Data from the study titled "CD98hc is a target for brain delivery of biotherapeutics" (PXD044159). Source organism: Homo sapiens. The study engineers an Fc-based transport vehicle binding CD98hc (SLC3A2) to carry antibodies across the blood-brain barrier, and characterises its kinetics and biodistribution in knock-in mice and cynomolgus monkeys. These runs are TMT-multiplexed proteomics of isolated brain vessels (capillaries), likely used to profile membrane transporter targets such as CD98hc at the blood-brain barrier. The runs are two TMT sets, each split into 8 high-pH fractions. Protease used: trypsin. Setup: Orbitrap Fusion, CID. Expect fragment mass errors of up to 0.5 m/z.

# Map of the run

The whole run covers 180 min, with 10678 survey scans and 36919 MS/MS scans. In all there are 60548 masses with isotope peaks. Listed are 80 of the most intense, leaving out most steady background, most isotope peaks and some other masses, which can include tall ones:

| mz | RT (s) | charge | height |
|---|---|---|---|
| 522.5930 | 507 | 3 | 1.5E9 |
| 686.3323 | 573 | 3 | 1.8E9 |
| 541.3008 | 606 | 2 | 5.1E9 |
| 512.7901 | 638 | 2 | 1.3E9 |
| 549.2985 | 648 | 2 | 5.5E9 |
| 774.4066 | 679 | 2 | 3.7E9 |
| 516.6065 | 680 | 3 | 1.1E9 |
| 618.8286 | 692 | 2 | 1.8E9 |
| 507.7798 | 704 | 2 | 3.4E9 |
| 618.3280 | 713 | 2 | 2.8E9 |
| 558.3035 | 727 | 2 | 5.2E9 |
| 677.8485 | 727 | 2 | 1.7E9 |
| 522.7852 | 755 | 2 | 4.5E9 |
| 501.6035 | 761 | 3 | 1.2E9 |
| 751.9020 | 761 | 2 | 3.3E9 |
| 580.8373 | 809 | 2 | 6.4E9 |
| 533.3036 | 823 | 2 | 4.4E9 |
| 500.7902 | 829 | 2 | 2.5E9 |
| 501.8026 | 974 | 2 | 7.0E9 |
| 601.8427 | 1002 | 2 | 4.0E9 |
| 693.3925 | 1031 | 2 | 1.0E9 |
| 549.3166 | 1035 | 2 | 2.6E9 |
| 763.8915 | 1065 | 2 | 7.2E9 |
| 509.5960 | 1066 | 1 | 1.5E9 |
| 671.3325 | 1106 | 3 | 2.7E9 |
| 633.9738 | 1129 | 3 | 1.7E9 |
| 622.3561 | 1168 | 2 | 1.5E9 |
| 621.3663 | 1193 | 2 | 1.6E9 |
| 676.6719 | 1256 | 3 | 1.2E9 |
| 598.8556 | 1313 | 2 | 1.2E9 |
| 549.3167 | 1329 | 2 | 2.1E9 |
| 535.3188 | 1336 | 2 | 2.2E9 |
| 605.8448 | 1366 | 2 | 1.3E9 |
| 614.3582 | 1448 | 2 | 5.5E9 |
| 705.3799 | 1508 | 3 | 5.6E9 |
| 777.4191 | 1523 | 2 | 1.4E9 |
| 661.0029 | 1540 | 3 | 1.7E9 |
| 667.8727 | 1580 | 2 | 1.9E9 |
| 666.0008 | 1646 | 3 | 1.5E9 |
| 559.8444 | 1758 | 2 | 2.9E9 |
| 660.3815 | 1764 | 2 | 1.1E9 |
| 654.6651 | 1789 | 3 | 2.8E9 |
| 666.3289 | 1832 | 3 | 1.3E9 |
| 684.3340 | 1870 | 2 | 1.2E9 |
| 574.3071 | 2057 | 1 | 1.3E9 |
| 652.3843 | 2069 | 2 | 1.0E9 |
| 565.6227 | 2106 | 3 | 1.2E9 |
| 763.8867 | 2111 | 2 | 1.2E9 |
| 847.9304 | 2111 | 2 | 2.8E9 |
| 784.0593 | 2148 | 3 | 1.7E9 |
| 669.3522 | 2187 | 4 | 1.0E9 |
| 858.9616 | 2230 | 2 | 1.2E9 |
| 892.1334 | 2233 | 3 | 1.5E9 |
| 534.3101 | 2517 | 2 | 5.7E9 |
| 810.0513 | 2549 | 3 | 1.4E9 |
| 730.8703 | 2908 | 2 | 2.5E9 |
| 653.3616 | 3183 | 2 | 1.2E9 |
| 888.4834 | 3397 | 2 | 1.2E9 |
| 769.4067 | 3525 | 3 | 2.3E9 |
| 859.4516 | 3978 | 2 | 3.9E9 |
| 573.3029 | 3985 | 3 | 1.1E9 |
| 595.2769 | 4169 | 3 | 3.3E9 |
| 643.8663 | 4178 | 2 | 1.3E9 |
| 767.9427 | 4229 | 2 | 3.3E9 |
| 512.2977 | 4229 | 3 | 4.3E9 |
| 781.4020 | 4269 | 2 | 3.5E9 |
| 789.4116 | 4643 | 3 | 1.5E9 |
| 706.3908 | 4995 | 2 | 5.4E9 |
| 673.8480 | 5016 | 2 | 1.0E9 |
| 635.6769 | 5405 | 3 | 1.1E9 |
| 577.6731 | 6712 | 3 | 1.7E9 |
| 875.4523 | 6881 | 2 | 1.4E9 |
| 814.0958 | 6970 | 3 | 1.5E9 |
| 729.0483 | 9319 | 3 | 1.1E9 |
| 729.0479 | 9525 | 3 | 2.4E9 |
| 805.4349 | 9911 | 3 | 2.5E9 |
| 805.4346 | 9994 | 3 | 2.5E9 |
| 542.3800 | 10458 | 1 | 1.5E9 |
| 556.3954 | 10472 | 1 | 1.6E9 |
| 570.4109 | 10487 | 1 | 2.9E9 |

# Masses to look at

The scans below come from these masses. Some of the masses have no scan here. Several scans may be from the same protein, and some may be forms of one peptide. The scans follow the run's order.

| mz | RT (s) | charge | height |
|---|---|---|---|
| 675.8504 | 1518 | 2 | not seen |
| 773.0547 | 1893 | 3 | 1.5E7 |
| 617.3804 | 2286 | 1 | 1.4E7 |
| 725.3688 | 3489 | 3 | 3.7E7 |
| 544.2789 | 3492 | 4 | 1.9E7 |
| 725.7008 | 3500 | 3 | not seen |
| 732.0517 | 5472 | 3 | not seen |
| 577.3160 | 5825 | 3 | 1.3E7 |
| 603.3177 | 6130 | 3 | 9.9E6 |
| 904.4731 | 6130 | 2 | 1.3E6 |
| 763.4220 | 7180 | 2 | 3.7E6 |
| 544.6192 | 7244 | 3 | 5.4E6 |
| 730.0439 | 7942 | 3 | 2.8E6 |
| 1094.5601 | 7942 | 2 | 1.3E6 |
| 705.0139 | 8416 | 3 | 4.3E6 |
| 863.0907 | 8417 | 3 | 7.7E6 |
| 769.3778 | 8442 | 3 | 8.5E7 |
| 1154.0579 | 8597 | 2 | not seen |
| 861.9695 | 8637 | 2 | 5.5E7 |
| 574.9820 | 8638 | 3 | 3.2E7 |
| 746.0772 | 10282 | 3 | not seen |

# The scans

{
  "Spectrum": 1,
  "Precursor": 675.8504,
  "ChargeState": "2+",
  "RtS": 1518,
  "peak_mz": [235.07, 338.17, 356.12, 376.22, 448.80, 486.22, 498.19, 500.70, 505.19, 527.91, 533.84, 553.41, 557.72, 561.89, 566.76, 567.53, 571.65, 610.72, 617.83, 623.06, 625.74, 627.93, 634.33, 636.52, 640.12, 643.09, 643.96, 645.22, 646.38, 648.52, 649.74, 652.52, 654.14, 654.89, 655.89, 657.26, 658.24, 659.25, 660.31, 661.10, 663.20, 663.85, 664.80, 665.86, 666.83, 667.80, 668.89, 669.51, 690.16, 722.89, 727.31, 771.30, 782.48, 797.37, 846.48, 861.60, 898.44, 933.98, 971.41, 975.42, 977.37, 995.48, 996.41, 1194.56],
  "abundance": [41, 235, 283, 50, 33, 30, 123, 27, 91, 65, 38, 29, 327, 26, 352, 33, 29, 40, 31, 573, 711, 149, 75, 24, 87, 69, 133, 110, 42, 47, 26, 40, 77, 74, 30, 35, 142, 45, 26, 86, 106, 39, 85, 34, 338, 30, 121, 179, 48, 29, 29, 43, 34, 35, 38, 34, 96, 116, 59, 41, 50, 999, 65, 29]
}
Possible identities:
* AFHPTYEEK[+229.1629] [99%]
Protein: Golgi resident protein GCP60 (ACBD3, Q9H3P7)
Matched peaks: b3-H2O 338.17, b3 356.12, y1 376.22, y6 2+ 498.19, y2 505.19, y7-H2O 2+ 557.72, y7 2+ 566.76, y3 634.33, p-H2O 2+ 666.83, y4 797.37, b7 846.48, y5 898.44, b8 975.42, y6 995.48, y6 iso1 996.41

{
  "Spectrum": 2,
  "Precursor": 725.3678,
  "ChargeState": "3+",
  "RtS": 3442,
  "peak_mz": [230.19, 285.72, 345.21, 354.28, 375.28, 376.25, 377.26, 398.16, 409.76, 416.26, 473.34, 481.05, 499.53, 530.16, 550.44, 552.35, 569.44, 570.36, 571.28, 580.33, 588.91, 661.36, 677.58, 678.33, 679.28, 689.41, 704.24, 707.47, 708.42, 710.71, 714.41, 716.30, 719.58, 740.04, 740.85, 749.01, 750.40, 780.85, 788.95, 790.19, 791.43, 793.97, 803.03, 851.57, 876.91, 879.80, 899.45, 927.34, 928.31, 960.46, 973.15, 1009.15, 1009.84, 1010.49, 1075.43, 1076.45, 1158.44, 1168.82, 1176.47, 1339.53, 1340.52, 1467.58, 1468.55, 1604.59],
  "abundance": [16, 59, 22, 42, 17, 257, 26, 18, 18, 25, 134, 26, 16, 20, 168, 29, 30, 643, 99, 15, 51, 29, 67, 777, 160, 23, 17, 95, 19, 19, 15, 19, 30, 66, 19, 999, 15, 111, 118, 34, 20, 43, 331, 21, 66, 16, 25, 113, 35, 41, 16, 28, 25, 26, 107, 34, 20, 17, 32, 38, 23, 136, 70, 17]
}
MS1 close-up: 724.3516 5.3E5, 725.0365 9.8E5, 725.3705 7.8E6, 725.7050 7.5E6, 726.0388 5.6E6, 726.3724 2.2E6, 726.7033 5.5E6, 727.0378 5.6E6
Possible identities:
* [+229.1629]-GEFDPGQDTYQHPPK[+229.1629] [99%]
Protein: Aconitate hydratase, mitochondrial (ACO2, Q99798)
Matched peaks: y3 2+ 285.72, y4 2+ 354.28, y1 376.25, y1 iso1 377.26, b2 416.26, y2 473.34, y7 2+ 550.44, y3-H2O 552.35, y3 570.36, y3 iso1 571.28, b9 2+ 588.91, b4 678.33, b4 iso1 679.28, y4-H2O 689.41, y4 707.47, y4 iso1 708.42, p-H2O 3+ 719.58, y11-H2O 2+ 740.04, y11 2+ 749.01, b12-H2O 2+ 793.97, b12 2+ 803.03, b13 2+ 851.57, b7 960.46, b8 1075.43, b8 iso1 1076.45, b9-H2O 1158.44, b9 1176.47, b10 1339.53, b10 iso1 1340.52, b11 1467.58, b11 iso1 1468.55

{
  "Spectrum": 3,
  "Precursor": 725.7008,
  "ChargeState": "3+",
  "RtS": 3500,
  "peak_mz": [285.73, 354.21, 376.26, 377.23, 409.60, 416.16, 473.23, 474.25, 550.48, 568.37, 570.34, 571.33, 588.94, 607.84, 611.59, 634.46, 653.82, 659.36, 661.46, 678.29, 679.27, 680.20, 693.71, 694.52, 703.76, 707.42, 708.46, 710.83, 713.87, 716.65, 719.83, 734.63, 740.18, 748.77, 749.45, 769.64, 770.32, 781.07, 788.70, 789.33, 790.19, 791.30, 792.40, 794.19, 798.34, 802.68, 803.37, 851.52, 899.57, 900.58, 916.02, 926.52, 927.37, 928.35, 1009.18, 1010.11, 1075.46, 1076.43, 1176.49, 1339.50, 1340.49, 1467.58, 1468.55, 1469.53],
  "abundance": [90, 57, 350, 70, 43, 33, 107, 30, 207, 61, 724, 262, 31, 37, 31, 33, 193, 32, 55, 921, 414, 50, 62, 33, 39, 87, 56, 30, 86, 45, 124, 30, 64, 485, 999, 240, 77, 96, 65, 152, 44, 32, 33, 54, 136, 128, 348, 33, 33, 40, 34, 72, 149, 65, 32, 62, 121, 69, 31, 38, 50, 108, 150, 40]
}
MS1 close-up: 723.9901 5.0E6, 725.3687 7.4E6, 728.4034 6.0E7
Possible identities:
* [+229.1629]-GEFDPGQDTYQHPPK[+229.1629] at M+1 [85%]
Protein: Aconitate hydratase, mitochondrial (ACO2, Q99798)
Matched peaks: y3 2+ 285.73, y4 2+ 354.21, y1 376.26, y1 iso1 377.23, b2 416.16, y2 473.23, y2 iso1 474.25, y7 2+ 550.48, y3 570.34, y3 iso1 571.33, b9 2+ 588.94, y8 2+ 607.84, b4 678.29, b4 iso1 679.27, y4 707.42, y11 2+ 748.77, b12 2+ 802.68, b13 2+ 851.52, b8 1075.46, b8 iso1 1076.43, b9 1176.49, b10 1339.50, b11 1467.58

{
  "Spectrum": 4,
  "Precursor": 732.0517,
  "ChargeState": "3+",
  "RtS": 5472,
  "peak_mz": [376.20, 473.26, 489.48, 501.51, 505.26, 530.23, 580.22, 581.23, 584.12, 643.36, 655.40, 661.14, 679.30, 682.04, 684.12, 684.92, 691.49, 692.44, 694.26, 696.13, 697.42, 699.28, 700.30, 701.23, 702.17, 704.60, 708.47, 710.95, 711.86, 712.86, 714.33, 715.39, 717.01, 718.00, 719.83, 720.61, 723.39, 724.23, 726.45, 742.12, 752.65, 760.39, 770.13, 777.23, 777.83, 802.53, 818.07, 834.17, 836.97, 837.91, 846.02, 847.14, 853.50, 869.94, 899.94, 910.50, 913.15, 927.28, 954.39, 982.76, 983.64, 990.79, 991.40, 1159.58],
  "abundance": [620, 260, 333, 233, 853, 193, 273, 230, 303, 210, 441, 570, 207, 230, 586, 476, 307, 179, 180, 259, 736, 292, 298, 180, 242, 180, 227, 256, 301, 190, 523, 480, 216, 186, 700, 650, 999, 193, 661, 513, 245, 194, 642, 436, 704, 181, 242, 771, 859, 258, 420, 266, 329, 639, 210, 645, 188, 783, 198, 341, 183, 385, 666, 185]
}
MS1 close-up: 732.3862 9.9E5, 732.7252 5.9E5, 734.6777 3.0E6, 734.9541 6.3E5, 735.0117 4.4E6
Possible identities:
* NVQDAIADAEQRGEHALK[+229.1629] [99%]
Protein: Keratin, type II cytoskeletal 2 epidermal (KRT2, P35908) (or a close relative), a common contaminant
Matched peaks: y1 376.20, y2 489.48, y14 3+ 580.22, y16 3+ 661.14, b7-H2O or y17 3+ 694.26, y4 697.42, y11 2+ 742.12, y12 2+ 777.83, b15 2+ 818.07, y13 2+ 834.17, b16 2+ 853.50, y14 2+ 869.94, y15 2+ 927.28, y16 2+ 991.40

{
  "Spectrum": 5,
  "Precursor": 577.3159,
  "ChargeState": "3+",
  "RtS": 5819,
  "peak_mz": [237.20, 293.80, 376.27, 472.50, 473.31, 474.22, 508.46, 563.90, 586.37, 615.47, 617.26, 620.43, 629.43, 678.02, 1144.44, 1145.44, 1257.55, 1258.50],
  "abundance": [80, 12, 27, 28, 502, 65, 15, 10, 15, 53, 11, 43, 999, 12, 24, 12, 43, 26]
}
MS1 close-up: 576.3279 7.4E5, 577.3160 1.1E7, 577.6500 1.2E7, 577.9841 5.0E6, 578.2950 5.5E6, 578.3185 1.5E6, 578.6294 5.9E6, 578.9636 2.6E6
Possible identities:
* FRLEAPDADELPK[+229.1629] [90%]
Protein: Aconitate hydratase, mitochondrial (ACO2, Q99798)
Matched peaks: y2 2+ 237.20, y1 376.27, y2 473.31, y2 iso1 474.22, y3 586.37, b5 617.26, b11-H2O 2+ 620.43, b11 2+ 629.43, b10 1144.44, b10 iso1 1145.44, b11 1257.55, b11 iso1 1258.50

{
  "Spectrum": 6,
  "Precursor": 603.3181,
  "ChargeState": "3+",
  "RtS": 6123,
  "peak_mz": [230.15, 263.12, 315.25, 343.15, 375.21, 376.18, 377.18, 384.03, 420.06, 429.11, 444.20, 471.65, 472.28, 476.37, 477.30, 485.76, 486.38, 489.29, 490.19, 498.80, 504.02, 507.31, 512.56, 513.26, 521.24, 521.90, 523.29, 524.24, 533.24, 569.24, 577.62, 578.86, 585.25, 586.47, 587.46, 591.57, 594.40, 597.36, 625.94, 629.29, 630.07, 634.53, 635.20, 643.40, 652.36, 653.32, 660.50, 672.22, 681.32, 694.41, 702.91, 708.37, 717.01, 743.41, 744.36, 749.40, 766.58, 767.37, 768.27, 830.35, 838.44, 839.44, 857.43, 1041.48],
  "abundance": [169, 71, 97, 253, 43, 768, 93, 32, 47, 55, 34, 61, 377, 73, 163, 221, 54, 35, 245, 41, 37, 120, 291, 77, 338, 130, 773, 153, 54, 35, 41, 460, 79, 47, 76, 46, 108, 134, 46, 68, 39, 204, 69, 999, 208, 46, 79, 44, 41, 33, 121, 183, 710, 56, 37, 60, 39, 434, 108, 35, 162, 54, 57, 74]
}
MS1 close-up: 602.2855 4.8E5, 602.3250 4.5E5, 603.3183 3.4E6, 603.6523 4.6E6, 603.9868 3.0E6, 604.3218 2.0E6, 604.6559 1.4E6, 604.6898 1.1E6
Possible identities:
* TGREDIANLADEFK[+229.1629] [99%]
Protein: Aconitate hydratase, mitochondrial (ACO2, Q99798)
Matched peaks: b3 315.25, y1 376.18, y1 iso1 377.18, b8 2+ 429.11, b4 444.20, b9 2+ 485.76, b10 2+ 521.24, y2 523.29, y2 iso1 524.24, y7 2+ 533.24, b11 2+ 578.86, p-H2O 3+ 597.36, b12 2+ 643.40, y3 652.36, y3 iso1 653.32, b6 672.22, b13 2+ 717.01, b7 743.41, y4-H2O 749.40, y4 767.37, y4 iso1 768.27, y5 838.44, b8 857.43, b10 1041.48

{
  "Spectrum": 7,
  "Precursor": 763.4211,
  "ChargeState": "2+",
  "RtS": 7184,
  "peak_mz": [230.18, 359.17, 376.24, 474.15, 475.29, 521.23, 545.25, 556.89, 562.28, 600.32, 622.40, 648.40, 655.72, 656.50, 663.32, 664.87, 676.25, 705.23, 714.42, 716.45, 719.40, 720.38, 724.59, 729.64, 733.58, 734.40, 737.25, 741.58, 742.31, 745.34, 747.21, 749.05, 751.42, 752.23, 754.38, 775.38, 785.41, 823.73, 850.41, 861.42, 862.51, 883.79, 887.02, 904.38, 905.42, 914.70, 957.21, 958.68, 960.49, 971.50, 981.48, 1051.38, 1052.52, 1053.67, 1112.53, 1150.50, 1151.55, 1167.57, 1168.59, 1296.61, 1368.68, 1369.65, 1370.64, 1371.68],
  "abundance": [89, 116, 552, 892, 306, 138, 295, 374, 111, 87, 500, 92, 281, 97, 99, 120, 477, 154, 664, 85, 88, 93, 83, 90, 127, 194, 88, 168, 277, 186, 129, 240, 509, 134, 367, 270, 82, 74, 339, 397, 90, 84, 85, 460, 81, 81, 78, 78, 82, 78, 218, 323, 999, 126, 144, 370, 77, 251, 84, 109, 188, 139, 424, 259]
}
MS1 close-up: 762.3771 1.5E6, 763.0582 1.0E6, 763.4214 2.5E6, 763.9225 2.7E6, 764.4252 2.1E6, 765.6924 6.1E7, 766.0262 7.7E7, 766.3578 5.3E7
Possible identities:
* [+229.1629]-EDAMVEFVK[+229.1629] [99%]
Protein: Golgi resident protein GCP60 (ACBD3, Q9H3P7)
Matched peaks: b1 359.17, y1 376.24, b2 474.15, b3 545.25, y3 622.40, b4 676.25, y4-NH3 734.40, y4 751.42, y4 iso1 752.23, p-H2O 2+ 754.38, b5 775.38, y5 850.41, b6 904.38, b6 iso1 905.42, y6 981.48, b7 1051.38, y7 1052.52, y7 iso1 1053.67, b8 1150.50, b8 iso1 1151.55, y8 1167.57, y8 iso1 1168.59

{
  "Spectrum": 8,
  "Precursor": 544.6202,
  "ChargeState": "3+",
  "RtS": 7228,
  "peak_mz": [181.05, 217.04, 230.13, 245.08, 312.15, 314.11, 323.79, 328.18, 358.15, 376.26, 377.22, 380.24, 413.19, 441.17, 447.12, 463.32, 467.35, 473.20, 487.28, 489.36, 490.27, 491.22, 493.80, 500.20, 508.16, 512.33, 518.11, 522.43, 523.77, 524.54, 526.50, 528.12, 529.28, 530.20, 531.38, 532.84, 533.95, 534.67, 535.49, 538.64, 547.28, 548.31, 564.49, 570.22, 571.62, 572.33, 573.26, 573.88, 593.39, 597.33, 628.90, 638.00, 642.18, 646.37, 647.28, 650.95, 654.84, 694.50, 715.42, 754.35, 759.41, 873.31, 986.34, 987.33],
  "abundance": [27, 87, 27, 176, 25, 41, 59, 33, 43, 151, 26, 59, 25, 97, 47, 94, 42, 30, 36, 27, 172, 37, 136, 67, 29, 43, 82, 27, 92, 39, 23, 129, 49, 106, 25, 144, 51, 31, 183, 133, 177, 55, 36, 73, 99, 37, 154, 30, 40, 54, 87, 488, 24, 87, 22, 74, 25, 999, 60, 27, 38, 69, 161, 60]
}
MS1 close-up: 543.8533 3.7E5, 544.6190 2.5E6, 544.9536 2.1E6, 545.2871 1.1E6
Possible identities:
* DSEDVPMVLVGNK[+229.1629] [99%]
Protein: GTPase KRas (KRAS, P01116)
Matched peaks: y1 376.26, y1 iso1 377.22, y5 2+ 380.24, b4 447.12, y2 490.27, y2 iso1 491.22, b9 2+ 493.80, a5 518.11, b5-H2O 528.12, y3-NH3 530.20, y3-NH3 iso1 531.38, p-H2O 3+ 538.64, y3 547.28, y3 iso1 548.31, b11 2+ 571.62, y9 2+ 593.39, b12 2+ 628.90, y4 646.37, y4 iso1 647.28, y10 2+ 650.95, y11 2+ 715.42, y5 759.41, b8 873.31, b9 986.34, b9 iso1 987.33

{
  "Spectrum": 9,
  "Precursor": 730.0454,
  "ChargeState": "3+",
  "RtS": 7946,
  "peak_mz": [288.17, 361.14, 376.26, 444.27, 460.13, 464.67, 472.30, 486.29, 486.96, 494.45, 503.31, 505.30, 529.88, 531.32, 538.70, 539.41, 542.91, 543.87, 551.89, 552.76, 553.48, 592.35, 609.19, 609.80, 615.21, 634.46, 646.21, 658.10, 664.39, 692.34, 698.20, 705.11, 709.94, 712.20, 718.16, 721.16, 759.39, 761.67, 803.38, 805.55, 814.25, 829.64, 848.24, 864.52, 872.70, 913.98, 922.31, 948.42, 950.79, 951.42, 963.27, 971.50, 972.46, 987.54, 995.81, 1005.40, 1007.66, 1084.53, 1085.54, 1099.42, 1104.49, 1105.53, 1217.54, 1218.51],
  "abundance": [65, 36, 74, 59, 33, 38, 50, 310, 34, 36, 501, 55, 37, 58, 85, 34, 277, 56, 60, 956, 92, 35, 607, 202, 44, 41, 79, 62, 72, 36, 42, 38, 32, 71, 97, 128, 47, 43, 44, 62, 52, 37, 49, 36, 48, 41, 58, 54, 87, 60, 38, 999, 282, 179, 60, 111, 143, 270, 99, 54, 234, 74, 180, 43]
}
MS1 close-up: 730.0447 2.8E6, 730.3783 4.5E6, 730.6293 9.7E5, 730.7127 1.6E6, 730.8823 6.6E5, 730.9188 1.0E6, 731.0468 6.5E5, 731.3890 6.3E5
Possible identities:
* [+229.1629]-C[+57.0215]TAEEQGVLPDDLSGVIR [99%]
Protein: Guanine nucleotide-binding protein G(i) subunit alpha-2 (GNAI2, P04899)
Matched peaks: y2 288.17, y4 444.27, y9 2+ 486.29, b7 2+ 503.31, y5 531.32, y10 2+ 542.91, b8 2+ 552.76, y11 2+ 592.35, b9 2+ 609.19, y7 759.39, b6 948.42, b16 2+ 950.79, y9 971.50, y9 iso1 972.46, b7 1005.40, b17 2+ 1007.66, y10 1084.53, y10 iso1 1085.54, b8 1104.49, b8 iso1 1105.53, b9 1217.54, b9 iso1 1218.51

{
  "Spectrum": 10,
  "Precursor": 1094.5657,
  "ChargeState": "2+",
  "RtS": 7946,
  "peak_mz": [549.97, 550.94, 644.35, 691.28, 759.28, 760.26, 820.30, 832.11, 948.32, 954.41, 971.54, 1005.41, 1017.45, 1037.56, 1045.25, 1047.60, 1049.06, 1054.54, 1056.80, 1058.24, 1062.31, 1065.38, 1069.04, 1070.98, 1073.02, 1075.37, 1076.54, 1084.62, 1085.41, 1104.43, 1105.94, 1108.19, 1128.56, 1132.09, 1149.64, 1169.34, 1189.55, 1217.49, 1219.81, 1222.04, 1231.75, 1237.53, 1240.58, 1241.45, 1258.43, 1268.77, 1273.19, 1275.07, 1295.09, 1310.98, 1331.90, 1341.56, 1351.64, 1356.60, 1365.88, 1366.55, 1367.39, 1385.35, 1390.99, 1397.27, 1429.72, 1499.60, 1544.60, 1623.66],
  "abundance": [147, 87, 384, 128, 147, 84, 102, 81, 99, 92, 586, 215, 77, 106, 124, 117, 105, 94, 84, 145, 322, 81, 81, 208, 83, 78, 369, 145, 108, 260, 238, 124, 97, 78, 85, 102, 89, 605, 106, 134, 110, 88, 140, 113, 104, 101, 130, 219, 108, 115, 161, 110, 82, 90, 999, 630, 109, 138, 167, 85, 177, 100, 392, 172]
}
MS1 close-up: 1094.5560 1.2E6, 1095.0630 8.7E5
Same neutral mass as scan 9, at another charge and at about the same time. Shared peaks include that scan's b6, b7, b8, b9, y7, y9 and y10.
Possible identities:
* [+229.1629]-C[+57.0215]TAEEQGVLPDDLSGVIR [90%]
Protein: Guanine nucleotide-binding protein G(i) subunit alpha-2 (GNAI2, P04899)
Matched peaks: y6 644.35, b4 691.28, y7 759.28, y7 iso1 760.26, b5 820.30, b6 948.32, y9-NH3 954.41, y9 971.54, b7 1005.41, a8 1076.54, y10 1084.62, b8 1104.43, a9 1189.55, b9 1217.49, y12 1240.58, y12 iso1 1241.45, y13-NH3 1351.64, b11 1429.72, b12 1544.60

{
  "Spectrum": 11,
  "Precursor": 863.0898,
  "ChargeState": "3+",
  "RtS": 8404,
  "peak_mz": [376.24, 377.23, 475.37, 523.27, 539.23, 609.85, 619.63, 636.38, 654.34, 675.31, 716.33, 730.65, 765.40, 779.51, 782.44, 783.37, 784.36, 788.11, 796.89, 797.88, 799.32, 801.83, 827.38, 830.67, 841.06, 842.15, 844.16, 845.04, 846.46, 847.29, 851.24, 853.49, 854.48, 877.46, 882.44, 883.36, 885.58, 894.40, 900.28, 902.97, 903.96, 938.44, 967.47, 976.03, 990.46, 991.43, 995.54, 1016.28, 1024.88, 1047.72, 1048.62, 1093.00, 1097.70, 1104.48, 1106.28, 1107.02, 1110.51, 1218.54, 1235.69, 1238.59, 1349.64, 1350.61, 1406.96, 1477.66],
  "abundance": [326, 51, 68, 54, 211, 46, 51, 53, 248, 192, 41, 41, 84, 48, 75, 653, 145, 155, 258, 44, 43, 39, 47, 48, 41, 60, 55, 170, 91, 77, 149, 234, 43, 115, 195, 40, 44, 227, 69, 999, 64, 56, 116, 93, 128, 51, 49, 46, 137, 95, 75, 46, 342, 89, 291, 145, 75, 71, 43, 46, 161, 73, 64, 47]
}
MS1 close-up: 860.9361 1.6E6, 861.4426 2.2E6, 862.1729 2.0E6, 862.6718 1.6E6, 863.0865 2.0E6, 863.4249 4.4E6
Possible identities:
* [+229.1629]-TSQN[+0.9840]SELNNMQDLVEDYK[+229.1629] [65%]
* [+229.1629]-TSQ[+0.9840]NSELNNMQDLVEDYK[+229.1629] [30%]
The site of the modification is ambiguous.
Protein: Keratin, type II cytoskeletal 2 epidermal (KRT2, P35908) (or a close relative), a common contaminant
Matched peaks, taking the likeliest candidate: y1 376.24, y1 iso1 377.23, y2 539.23, b9 2+ 609.85, y3-H2O 636.38, y3 654.34, b10 2+ 675.31, y4-H2O 765.40, y4 783.37, y4 iso1 784.36, b12-H2O 2+ 788.11, b12 2+ 796.89, y11 2+ 799.32, b13 2+ 853.49, b6 877.46, y5 882.44, y5 iso1 883.36, b14-H2O 2+ or b14-NH3 2+ 894.40, b14 2+ 902.97, b15 2+ 967.47, b7 990.46, b7 iso1 991.43, y6 995.54, b16 2+ 1024.88, b17-H2O 2+ 1097.70, b8 1104.48, b17 2+ 1106.28, y7 1110.51, b9 1218.54, y8 1238.59, b10 1349.64, b10 iso1 1350.61, b11 1477.66

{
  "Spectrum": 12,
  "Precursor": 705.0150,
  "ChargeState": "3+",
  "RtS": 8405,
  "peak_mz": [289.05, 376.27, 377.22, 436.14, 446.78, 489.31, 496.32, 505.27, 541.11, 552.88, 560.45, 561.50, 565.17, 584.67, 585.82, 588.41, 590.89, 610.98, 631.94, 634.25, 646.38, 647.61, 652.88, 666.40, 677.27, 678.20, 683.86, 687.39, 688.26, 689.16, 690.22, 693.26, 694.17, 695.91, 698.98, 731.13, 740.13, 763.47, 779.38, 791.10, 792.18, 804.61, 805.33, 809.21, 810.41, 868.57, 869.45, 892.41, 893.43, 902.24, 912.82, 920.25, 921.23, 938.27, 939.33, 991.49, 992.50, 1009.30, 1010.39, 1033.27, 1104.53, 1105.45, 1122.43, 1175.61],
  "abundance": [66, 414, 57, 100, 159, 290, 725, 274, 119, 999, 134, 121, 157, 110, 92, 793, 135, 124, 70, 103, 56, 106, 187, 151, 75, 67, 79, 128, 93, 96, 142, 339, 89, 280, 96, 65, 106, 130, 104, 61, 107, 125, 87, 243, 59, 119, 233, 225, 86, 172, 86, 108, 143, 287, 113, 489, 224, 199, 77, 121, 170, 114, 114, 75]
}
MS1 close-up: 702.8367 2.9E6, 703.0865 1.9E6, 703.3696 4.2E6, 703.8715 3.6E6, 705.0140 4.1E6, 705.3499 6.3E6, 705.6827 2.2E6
Possible identities:
* [+229.1629]-LSAYDLVLAEDEEM[+15.9949]NR [99%]
Protein: Guanine nucleotide-binding protein G(i) subunit alpha-2 (GNAI2, P04899)
Matched peaks: y2 289.05, y3 436.14, b7 2+ or y8-H2O 2+ 496.32, y8 2+ 505.27, b8 2+ 552.88, y4 565.17, b9 2+ 588.41, b4-H2O 646.38, b10 2+ 652.88, y5-NH3 677.27, y5 694.17, p-H2O 3+ 698.98, b5 779.38, y6-H2O 791.10, y6-NH3 792.18, y6 809.21, b6 892.41, b6 iso1 893.43, b14 2+ 912.82, y7-H2O 920.25, y7-NH3 921.23, y7 938.27, y7 iso1 939.33, b7 991.49, b7 iso1 992.50, y8 1009.30, y8 iso1 1010.39, b8 1104.53, b8 iso1 1105.45, y9 1122.43, b9 1175.61

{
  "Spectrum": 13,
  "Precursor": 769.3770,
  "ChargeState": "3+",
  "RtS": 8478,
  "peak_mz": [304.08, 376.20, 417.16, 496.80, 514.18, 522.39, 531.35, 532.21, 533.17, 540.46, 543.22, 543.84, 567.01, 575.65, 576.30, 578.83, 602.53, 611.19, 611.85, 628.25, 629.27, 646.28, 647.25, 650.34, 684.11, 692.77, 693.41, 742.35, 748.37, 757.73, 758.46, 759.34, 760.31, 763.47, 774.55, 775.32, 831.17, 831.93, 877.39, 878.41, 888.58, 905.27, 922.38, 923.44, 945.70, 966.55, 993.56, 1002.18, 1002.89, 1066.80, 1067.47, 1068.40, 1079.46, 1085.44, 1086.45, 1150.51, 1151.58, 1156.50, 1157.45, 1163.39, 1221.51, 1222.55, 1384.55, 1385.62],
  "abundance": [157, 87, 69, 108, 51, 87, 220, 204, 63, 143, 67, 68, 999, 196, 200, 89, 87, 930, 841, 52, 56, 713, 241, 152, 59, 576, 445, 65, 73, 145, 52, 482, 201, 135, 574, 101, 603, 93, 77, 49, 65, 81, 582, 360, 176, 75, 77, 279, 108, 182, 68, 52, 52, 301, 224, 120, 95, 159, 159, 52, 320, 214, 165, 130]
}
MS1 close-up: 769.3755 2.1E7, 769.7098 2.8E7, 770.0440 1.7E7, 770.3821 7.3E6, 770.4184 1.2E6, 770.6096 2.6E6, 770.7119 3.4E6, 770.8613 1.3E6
Possible identities:
* [+229.1629]-EYQLNDSAAYYLNDLER [99%]
Protein: Guanine nucleotide-binding protein G(i) subunit alpha-2 (GNAI2, P04899)
Matched peaks: y2 304.08, y3 417.16, b6 2+ 496.80, y4-H2O 514.18, y4 532.21, y4 iso1 533.17, y8 2+ 543.22, b8-H2O 2+ 567.01, b8 2+ 575.65, y9 2+ 578.83, b9 2+ 611.19, y5-H2O 628.25, y5-NH3 629.27, y5 646.28, y5 iso1 647.25, b3 650.34, b10 2+ 692.77, y6-NH3 742.35, y6 759.34, y6 iso1 760.31, b11 2+ 774.55, b12 2+ 831.17, b5 877.39, b5 iso1 878.41, y7-NH3 905.27, y7 922.38, y7 iso1 923.44, b14 2+ 945.70, b15 2+ 1002.18, b16 2+ 1066.80, y8-H2O 1067.47, b7 1079.46, y8 1085.44, y8 iso1 1086.45, b8 1150.51, b8 iso1 1151.58, y9 1156.50, b9 1221.51, b9 iso1 1222.55, b10 1384.55, b10 iso1 1385.62

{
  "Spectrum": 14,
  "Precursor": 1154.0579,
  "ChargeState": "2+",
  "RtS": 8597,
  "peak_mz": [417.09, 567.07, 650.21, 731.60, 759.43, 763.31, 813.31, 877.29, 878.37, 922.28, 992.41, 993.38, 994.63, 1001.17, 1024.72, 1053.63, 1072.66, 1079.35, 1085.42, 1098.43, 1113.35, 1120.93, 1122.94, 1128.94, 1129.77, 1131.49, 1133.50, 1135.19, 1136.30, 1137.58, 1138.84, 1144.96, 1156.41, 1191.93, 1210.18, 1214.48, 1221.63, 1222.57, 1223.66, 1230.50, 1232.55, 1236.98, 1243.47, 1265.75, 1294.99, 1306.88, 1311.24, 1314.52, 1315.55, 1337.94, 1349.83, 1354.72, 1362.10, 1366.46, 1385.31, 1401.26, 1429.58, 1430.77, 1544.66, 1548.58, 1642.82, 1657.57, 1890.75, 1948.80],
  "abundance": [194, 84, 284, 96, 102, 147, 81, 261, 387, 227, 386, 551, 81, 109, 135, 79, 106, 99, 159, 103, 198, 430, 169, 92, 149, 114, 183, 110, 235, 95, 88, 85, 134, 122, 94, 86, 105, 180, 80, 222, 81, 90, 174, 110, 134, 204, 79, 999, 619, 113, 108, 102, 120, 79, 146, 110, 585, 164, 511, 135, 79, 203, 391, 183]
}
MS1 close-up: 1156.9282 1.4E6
Against scan 13, the neutral mass is about 0.99 Da heavier. The peaks in common include that scan's b3, y3, y6, y7, y8 and y9.
Possible identities:
* [+229.1629]-EYQLN[+0.9840]DSAAYYLNDLER [95%]
Protein: Guanine nucleotide-binding protein G(i) subunit alpha-2 (GNAI2, P04899)
Matched peaks: y3 417.09, b3 650.21, y6 759.43, b4 763.31, b5 878.37, y7 922.28, b6 993.38, y8 1085.42, b8-H2O 1133.50, p-H2O 2+ 1144.96, y9 1156.41, b9 1222.57, b9 iso1 1223.66, y11 1314.52, y11 iso1 1315.55, y12 1429.58, y12 iso1 1430.77, y13 1544.66, b11 1548.58, y14 1657.57, b14 1890.75, y16 1948.80

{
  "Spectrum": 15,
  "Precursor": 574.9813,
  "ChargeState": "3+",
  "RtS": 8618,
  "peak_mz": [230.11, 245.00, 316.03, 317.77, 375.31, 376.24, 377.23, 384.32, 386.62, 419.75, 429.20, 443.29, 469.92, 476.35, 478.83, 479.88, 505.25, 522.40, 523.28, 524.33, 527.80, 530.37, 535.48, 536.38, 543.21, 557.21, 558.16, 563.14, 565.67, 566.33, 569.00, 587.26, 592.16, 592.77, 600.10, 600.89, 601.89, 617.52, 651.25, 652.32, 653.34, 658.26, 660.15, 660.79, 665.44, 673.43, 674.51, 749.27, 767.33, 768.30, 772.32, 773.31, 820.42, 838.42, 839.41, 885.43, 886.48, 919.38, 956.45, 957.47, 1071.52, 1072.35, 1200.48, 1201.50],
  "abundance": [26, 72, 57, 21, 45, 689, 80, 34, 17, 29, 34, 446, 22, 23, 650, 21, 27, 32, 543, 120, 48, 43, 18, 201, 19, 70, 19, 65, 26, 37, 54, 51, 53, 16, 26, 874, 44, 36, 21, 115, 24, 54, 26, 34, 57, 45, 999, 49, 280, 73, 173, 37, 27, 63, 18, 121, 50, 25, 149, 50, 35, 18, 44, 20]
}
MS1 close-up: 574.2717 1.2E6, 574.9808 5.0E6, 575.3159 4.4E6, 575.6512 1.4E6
Relative to scan 6, this peptide measures about 85.01 Da lighter. The peaks in common include that scan's y1, y2, y3, y4 and y5. Moved by the same mass, divided by the ion's charge: scan 6's b6 to 587.26 (b3 here), b7 to 658.26 (b4 here), b8 to 772.32 (b5 here), b9 2+ to 443.29 (b6 2+ here), b10 to 956.45 (b7 here).
Possible identities:
* [+229.1629]-EDIANLADEFK[+229.1629] [99%]
Protein: Aconitate hydratase, mitochondrial (ACO2, Q99798)
Matched peaks: y1 376.24, y1 iso1 377.23, y5 2+ 419.75, b6 2+ 443.29, y6 2+ 476.35, b7 2+ 478.83, y2-H2O 505.25, y2 523.28, y2 iso1 524.33, b8 2+ 536.38, b3 587.26, b9 2+ 600.89, y3 652.32, y3 iso1 653.34, b4 658.26, b10 2+ 674.51, y4 767.33, y4 iso1 768.30, b5 772.32, b5 iso1 773.31, y5-H2O 820.42, y5 838.42, y5 iso1 839.41, b6 885.43, b6 iso1 886.48, b7 956.45, b7 iso1 957.47, b8 1071.52, b8 iso1 1072.35, b9 1200.48, b9 iso1 1201.50

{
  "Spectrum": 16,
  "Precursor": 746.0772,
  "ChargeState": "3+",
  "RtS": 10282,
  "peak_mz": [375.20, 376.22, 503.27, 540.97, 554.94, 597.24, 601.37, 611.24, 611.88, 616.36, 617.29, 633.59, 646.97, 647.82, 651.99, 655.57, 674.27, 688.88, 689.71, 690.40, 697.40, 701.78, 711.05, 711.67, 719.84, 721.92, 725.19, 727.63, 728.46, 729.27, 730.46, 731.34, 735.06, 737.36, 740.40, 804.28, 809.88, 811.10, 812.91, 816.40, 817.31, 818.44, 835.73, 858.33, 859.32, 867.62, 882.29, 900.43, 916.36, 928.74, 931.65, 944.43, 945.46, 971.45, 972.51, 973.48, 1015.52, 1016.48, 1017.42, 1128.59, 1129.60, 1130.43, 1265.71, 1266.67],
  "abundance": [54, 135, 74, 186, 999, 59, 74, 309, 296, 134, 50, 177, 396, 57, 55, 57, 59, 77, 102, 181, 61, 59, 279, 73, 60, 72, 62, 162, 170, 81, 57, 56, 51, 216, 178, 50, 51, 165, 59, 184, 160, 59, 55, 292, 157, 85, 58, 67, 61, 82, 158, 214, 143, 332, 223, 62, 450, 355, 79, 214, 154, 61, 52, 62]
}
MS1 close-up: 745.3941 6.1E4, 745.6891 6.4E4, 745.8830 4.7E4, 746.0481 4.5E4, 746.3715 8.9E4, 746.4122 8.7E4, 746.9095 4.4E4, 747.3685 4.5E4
Possible identities:
* [+229.1629]-EIEQELHLAQAEIQSLR [99%]
Protein: Coiled-coil domain-containing protein 136 (CCDC136, Q96JN2)
Matched peaks: y3 375.20, y4 503.27, b7 2+ 554.94, b3 601.37, b8 2+ 611.24, y5 616.36, y5 iso1 617.29, y11 2+ 633.59, b9 2+ 646.97, y12 2+ 689.71, b10-H2O 2+ 701.78, b10 2+ 711.05, b11-H2O 2+ 737.36, p-H2O 3+ 740.40, b12 2+ 811.10, y7 816.40, b5 858.33, b5 iso1 859.32, b13 2+ 867.62, b14 2+ 931.65, y8 944.43, y8 iso1 945.46, b6 971.45, b6 iso1 972.51, y9 1015.52, y9 iso1 1016.48, y10 1128.59, y10 iso1 1129.60, y11 1265.71

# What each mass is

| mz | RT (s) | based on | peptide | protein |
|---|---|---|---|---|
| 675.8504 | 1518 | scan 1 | AFHPTYEEK[+229.1629] | ACBD3 |
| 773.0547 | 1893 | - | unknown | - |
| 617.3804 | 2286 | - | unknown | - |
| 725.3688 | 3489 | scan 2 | [+229.1629]-GEFDPGQDTYQHPPK[+229.1629] | ACO2 |
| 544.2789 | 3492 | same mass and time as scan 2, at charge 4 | [+229.1629]-GEFDPGQDTYQHPPK[+229.1629] | ACO2 |
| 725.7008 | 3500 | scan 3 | [+229.1629]-GEFDPGQDTYQHPPK[+229.1629] at M+1 | ACO2 |
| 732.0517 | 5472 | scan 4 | NVQDAIADAEQRGEHALK[+229.1629] | KRT2 (or a close relative), a contaminant |
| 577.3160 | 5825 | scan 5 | FRLEAPDADELPK[+229.1629] | ACO2 |
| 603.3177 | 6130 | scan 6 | TGREDIANLADEFK[+229.1629] | ACO2 |
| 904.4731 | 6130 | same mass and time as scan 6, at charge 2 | TGREDIANLADEFK[+229.1629] | ACO2 |
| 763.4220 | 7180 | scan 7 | [+229.1629]-EDAMVEFVK[+229.1629] | ACBD3 |
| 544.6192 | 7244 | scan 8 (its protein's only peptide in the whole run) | DSEDVPMVLVGNK[+229.1629] | KRAS (rests on one peptide) |
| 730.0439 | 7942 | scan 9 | [+229.1629]-C[+57.0215]TAEEQGVLPDDLSGVIR | GNAI2 |
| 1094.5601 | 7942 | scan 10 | [+229.1629]-C[+57.0215]TAEEQGVLPDDLSGVIR | GNAI2 |
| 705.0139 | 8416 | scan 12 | [+229.1629]-LSAYDLVLAEDEEM[+15.9949]NR | GNAI2 |
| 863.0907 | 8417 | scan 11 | [+229.1629]-TSQN[+0.9840]SELNNMQDLVEDYK[+229.1629] (site uncertain) | KRT2 (or a close relative), a contaminant |
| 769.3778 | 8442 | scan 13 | [+229.1629]-EYQLNDSAAYYLNDLER | GNAI2 |
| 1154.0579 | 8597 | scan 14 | [+229.1629]-EYQLN[+0.9840]DSAAYYLNDLER | GNAI2 |
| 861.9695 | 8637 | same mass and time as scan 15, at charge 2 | [+229.1629]-EDIANLADEFK[+229.1629] | ACO2 |
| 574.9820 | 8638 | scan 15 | [+229.1629]-EDIANLADEFK[+229.1629] | ACO2 |
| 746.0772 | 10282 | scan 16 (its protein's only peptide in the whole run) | [+229.1629]-EIEQELHLAQAEIQSLR | CCDC136 (rests on one peptide) |

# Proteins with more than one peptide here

- Scans 1 and 7: 2 peptides of Golgi resident protein GCP60 (ACBD3, Q9H3P7). These scans cover residues 101-109 and 155-163 of its 528 residues.
- Scans 2, 3, 5, 6 and 15: 4 peptides of Aconitate hydratase, mitochondrial (ACO2, Q99798). These scans cover residues 310-323 and 522-549 of its 780 residues.
- Scans 4 and 11: 2 peptides of Keratin, type II cytoskeletal 2 epidermal (KRT2, P35908), a common contaminant. These scans cover residues 248-265 and 419-436 of its 639 residues.
- Scans 9, 10, 12, 13 and 14: 3 peptides of Guanine nucleotide-binding protein G(i) subunit alpha-2 (GNAI2, P04899). These scans cover residues 112-129, 146-162 and 228-243 of its 355 residues.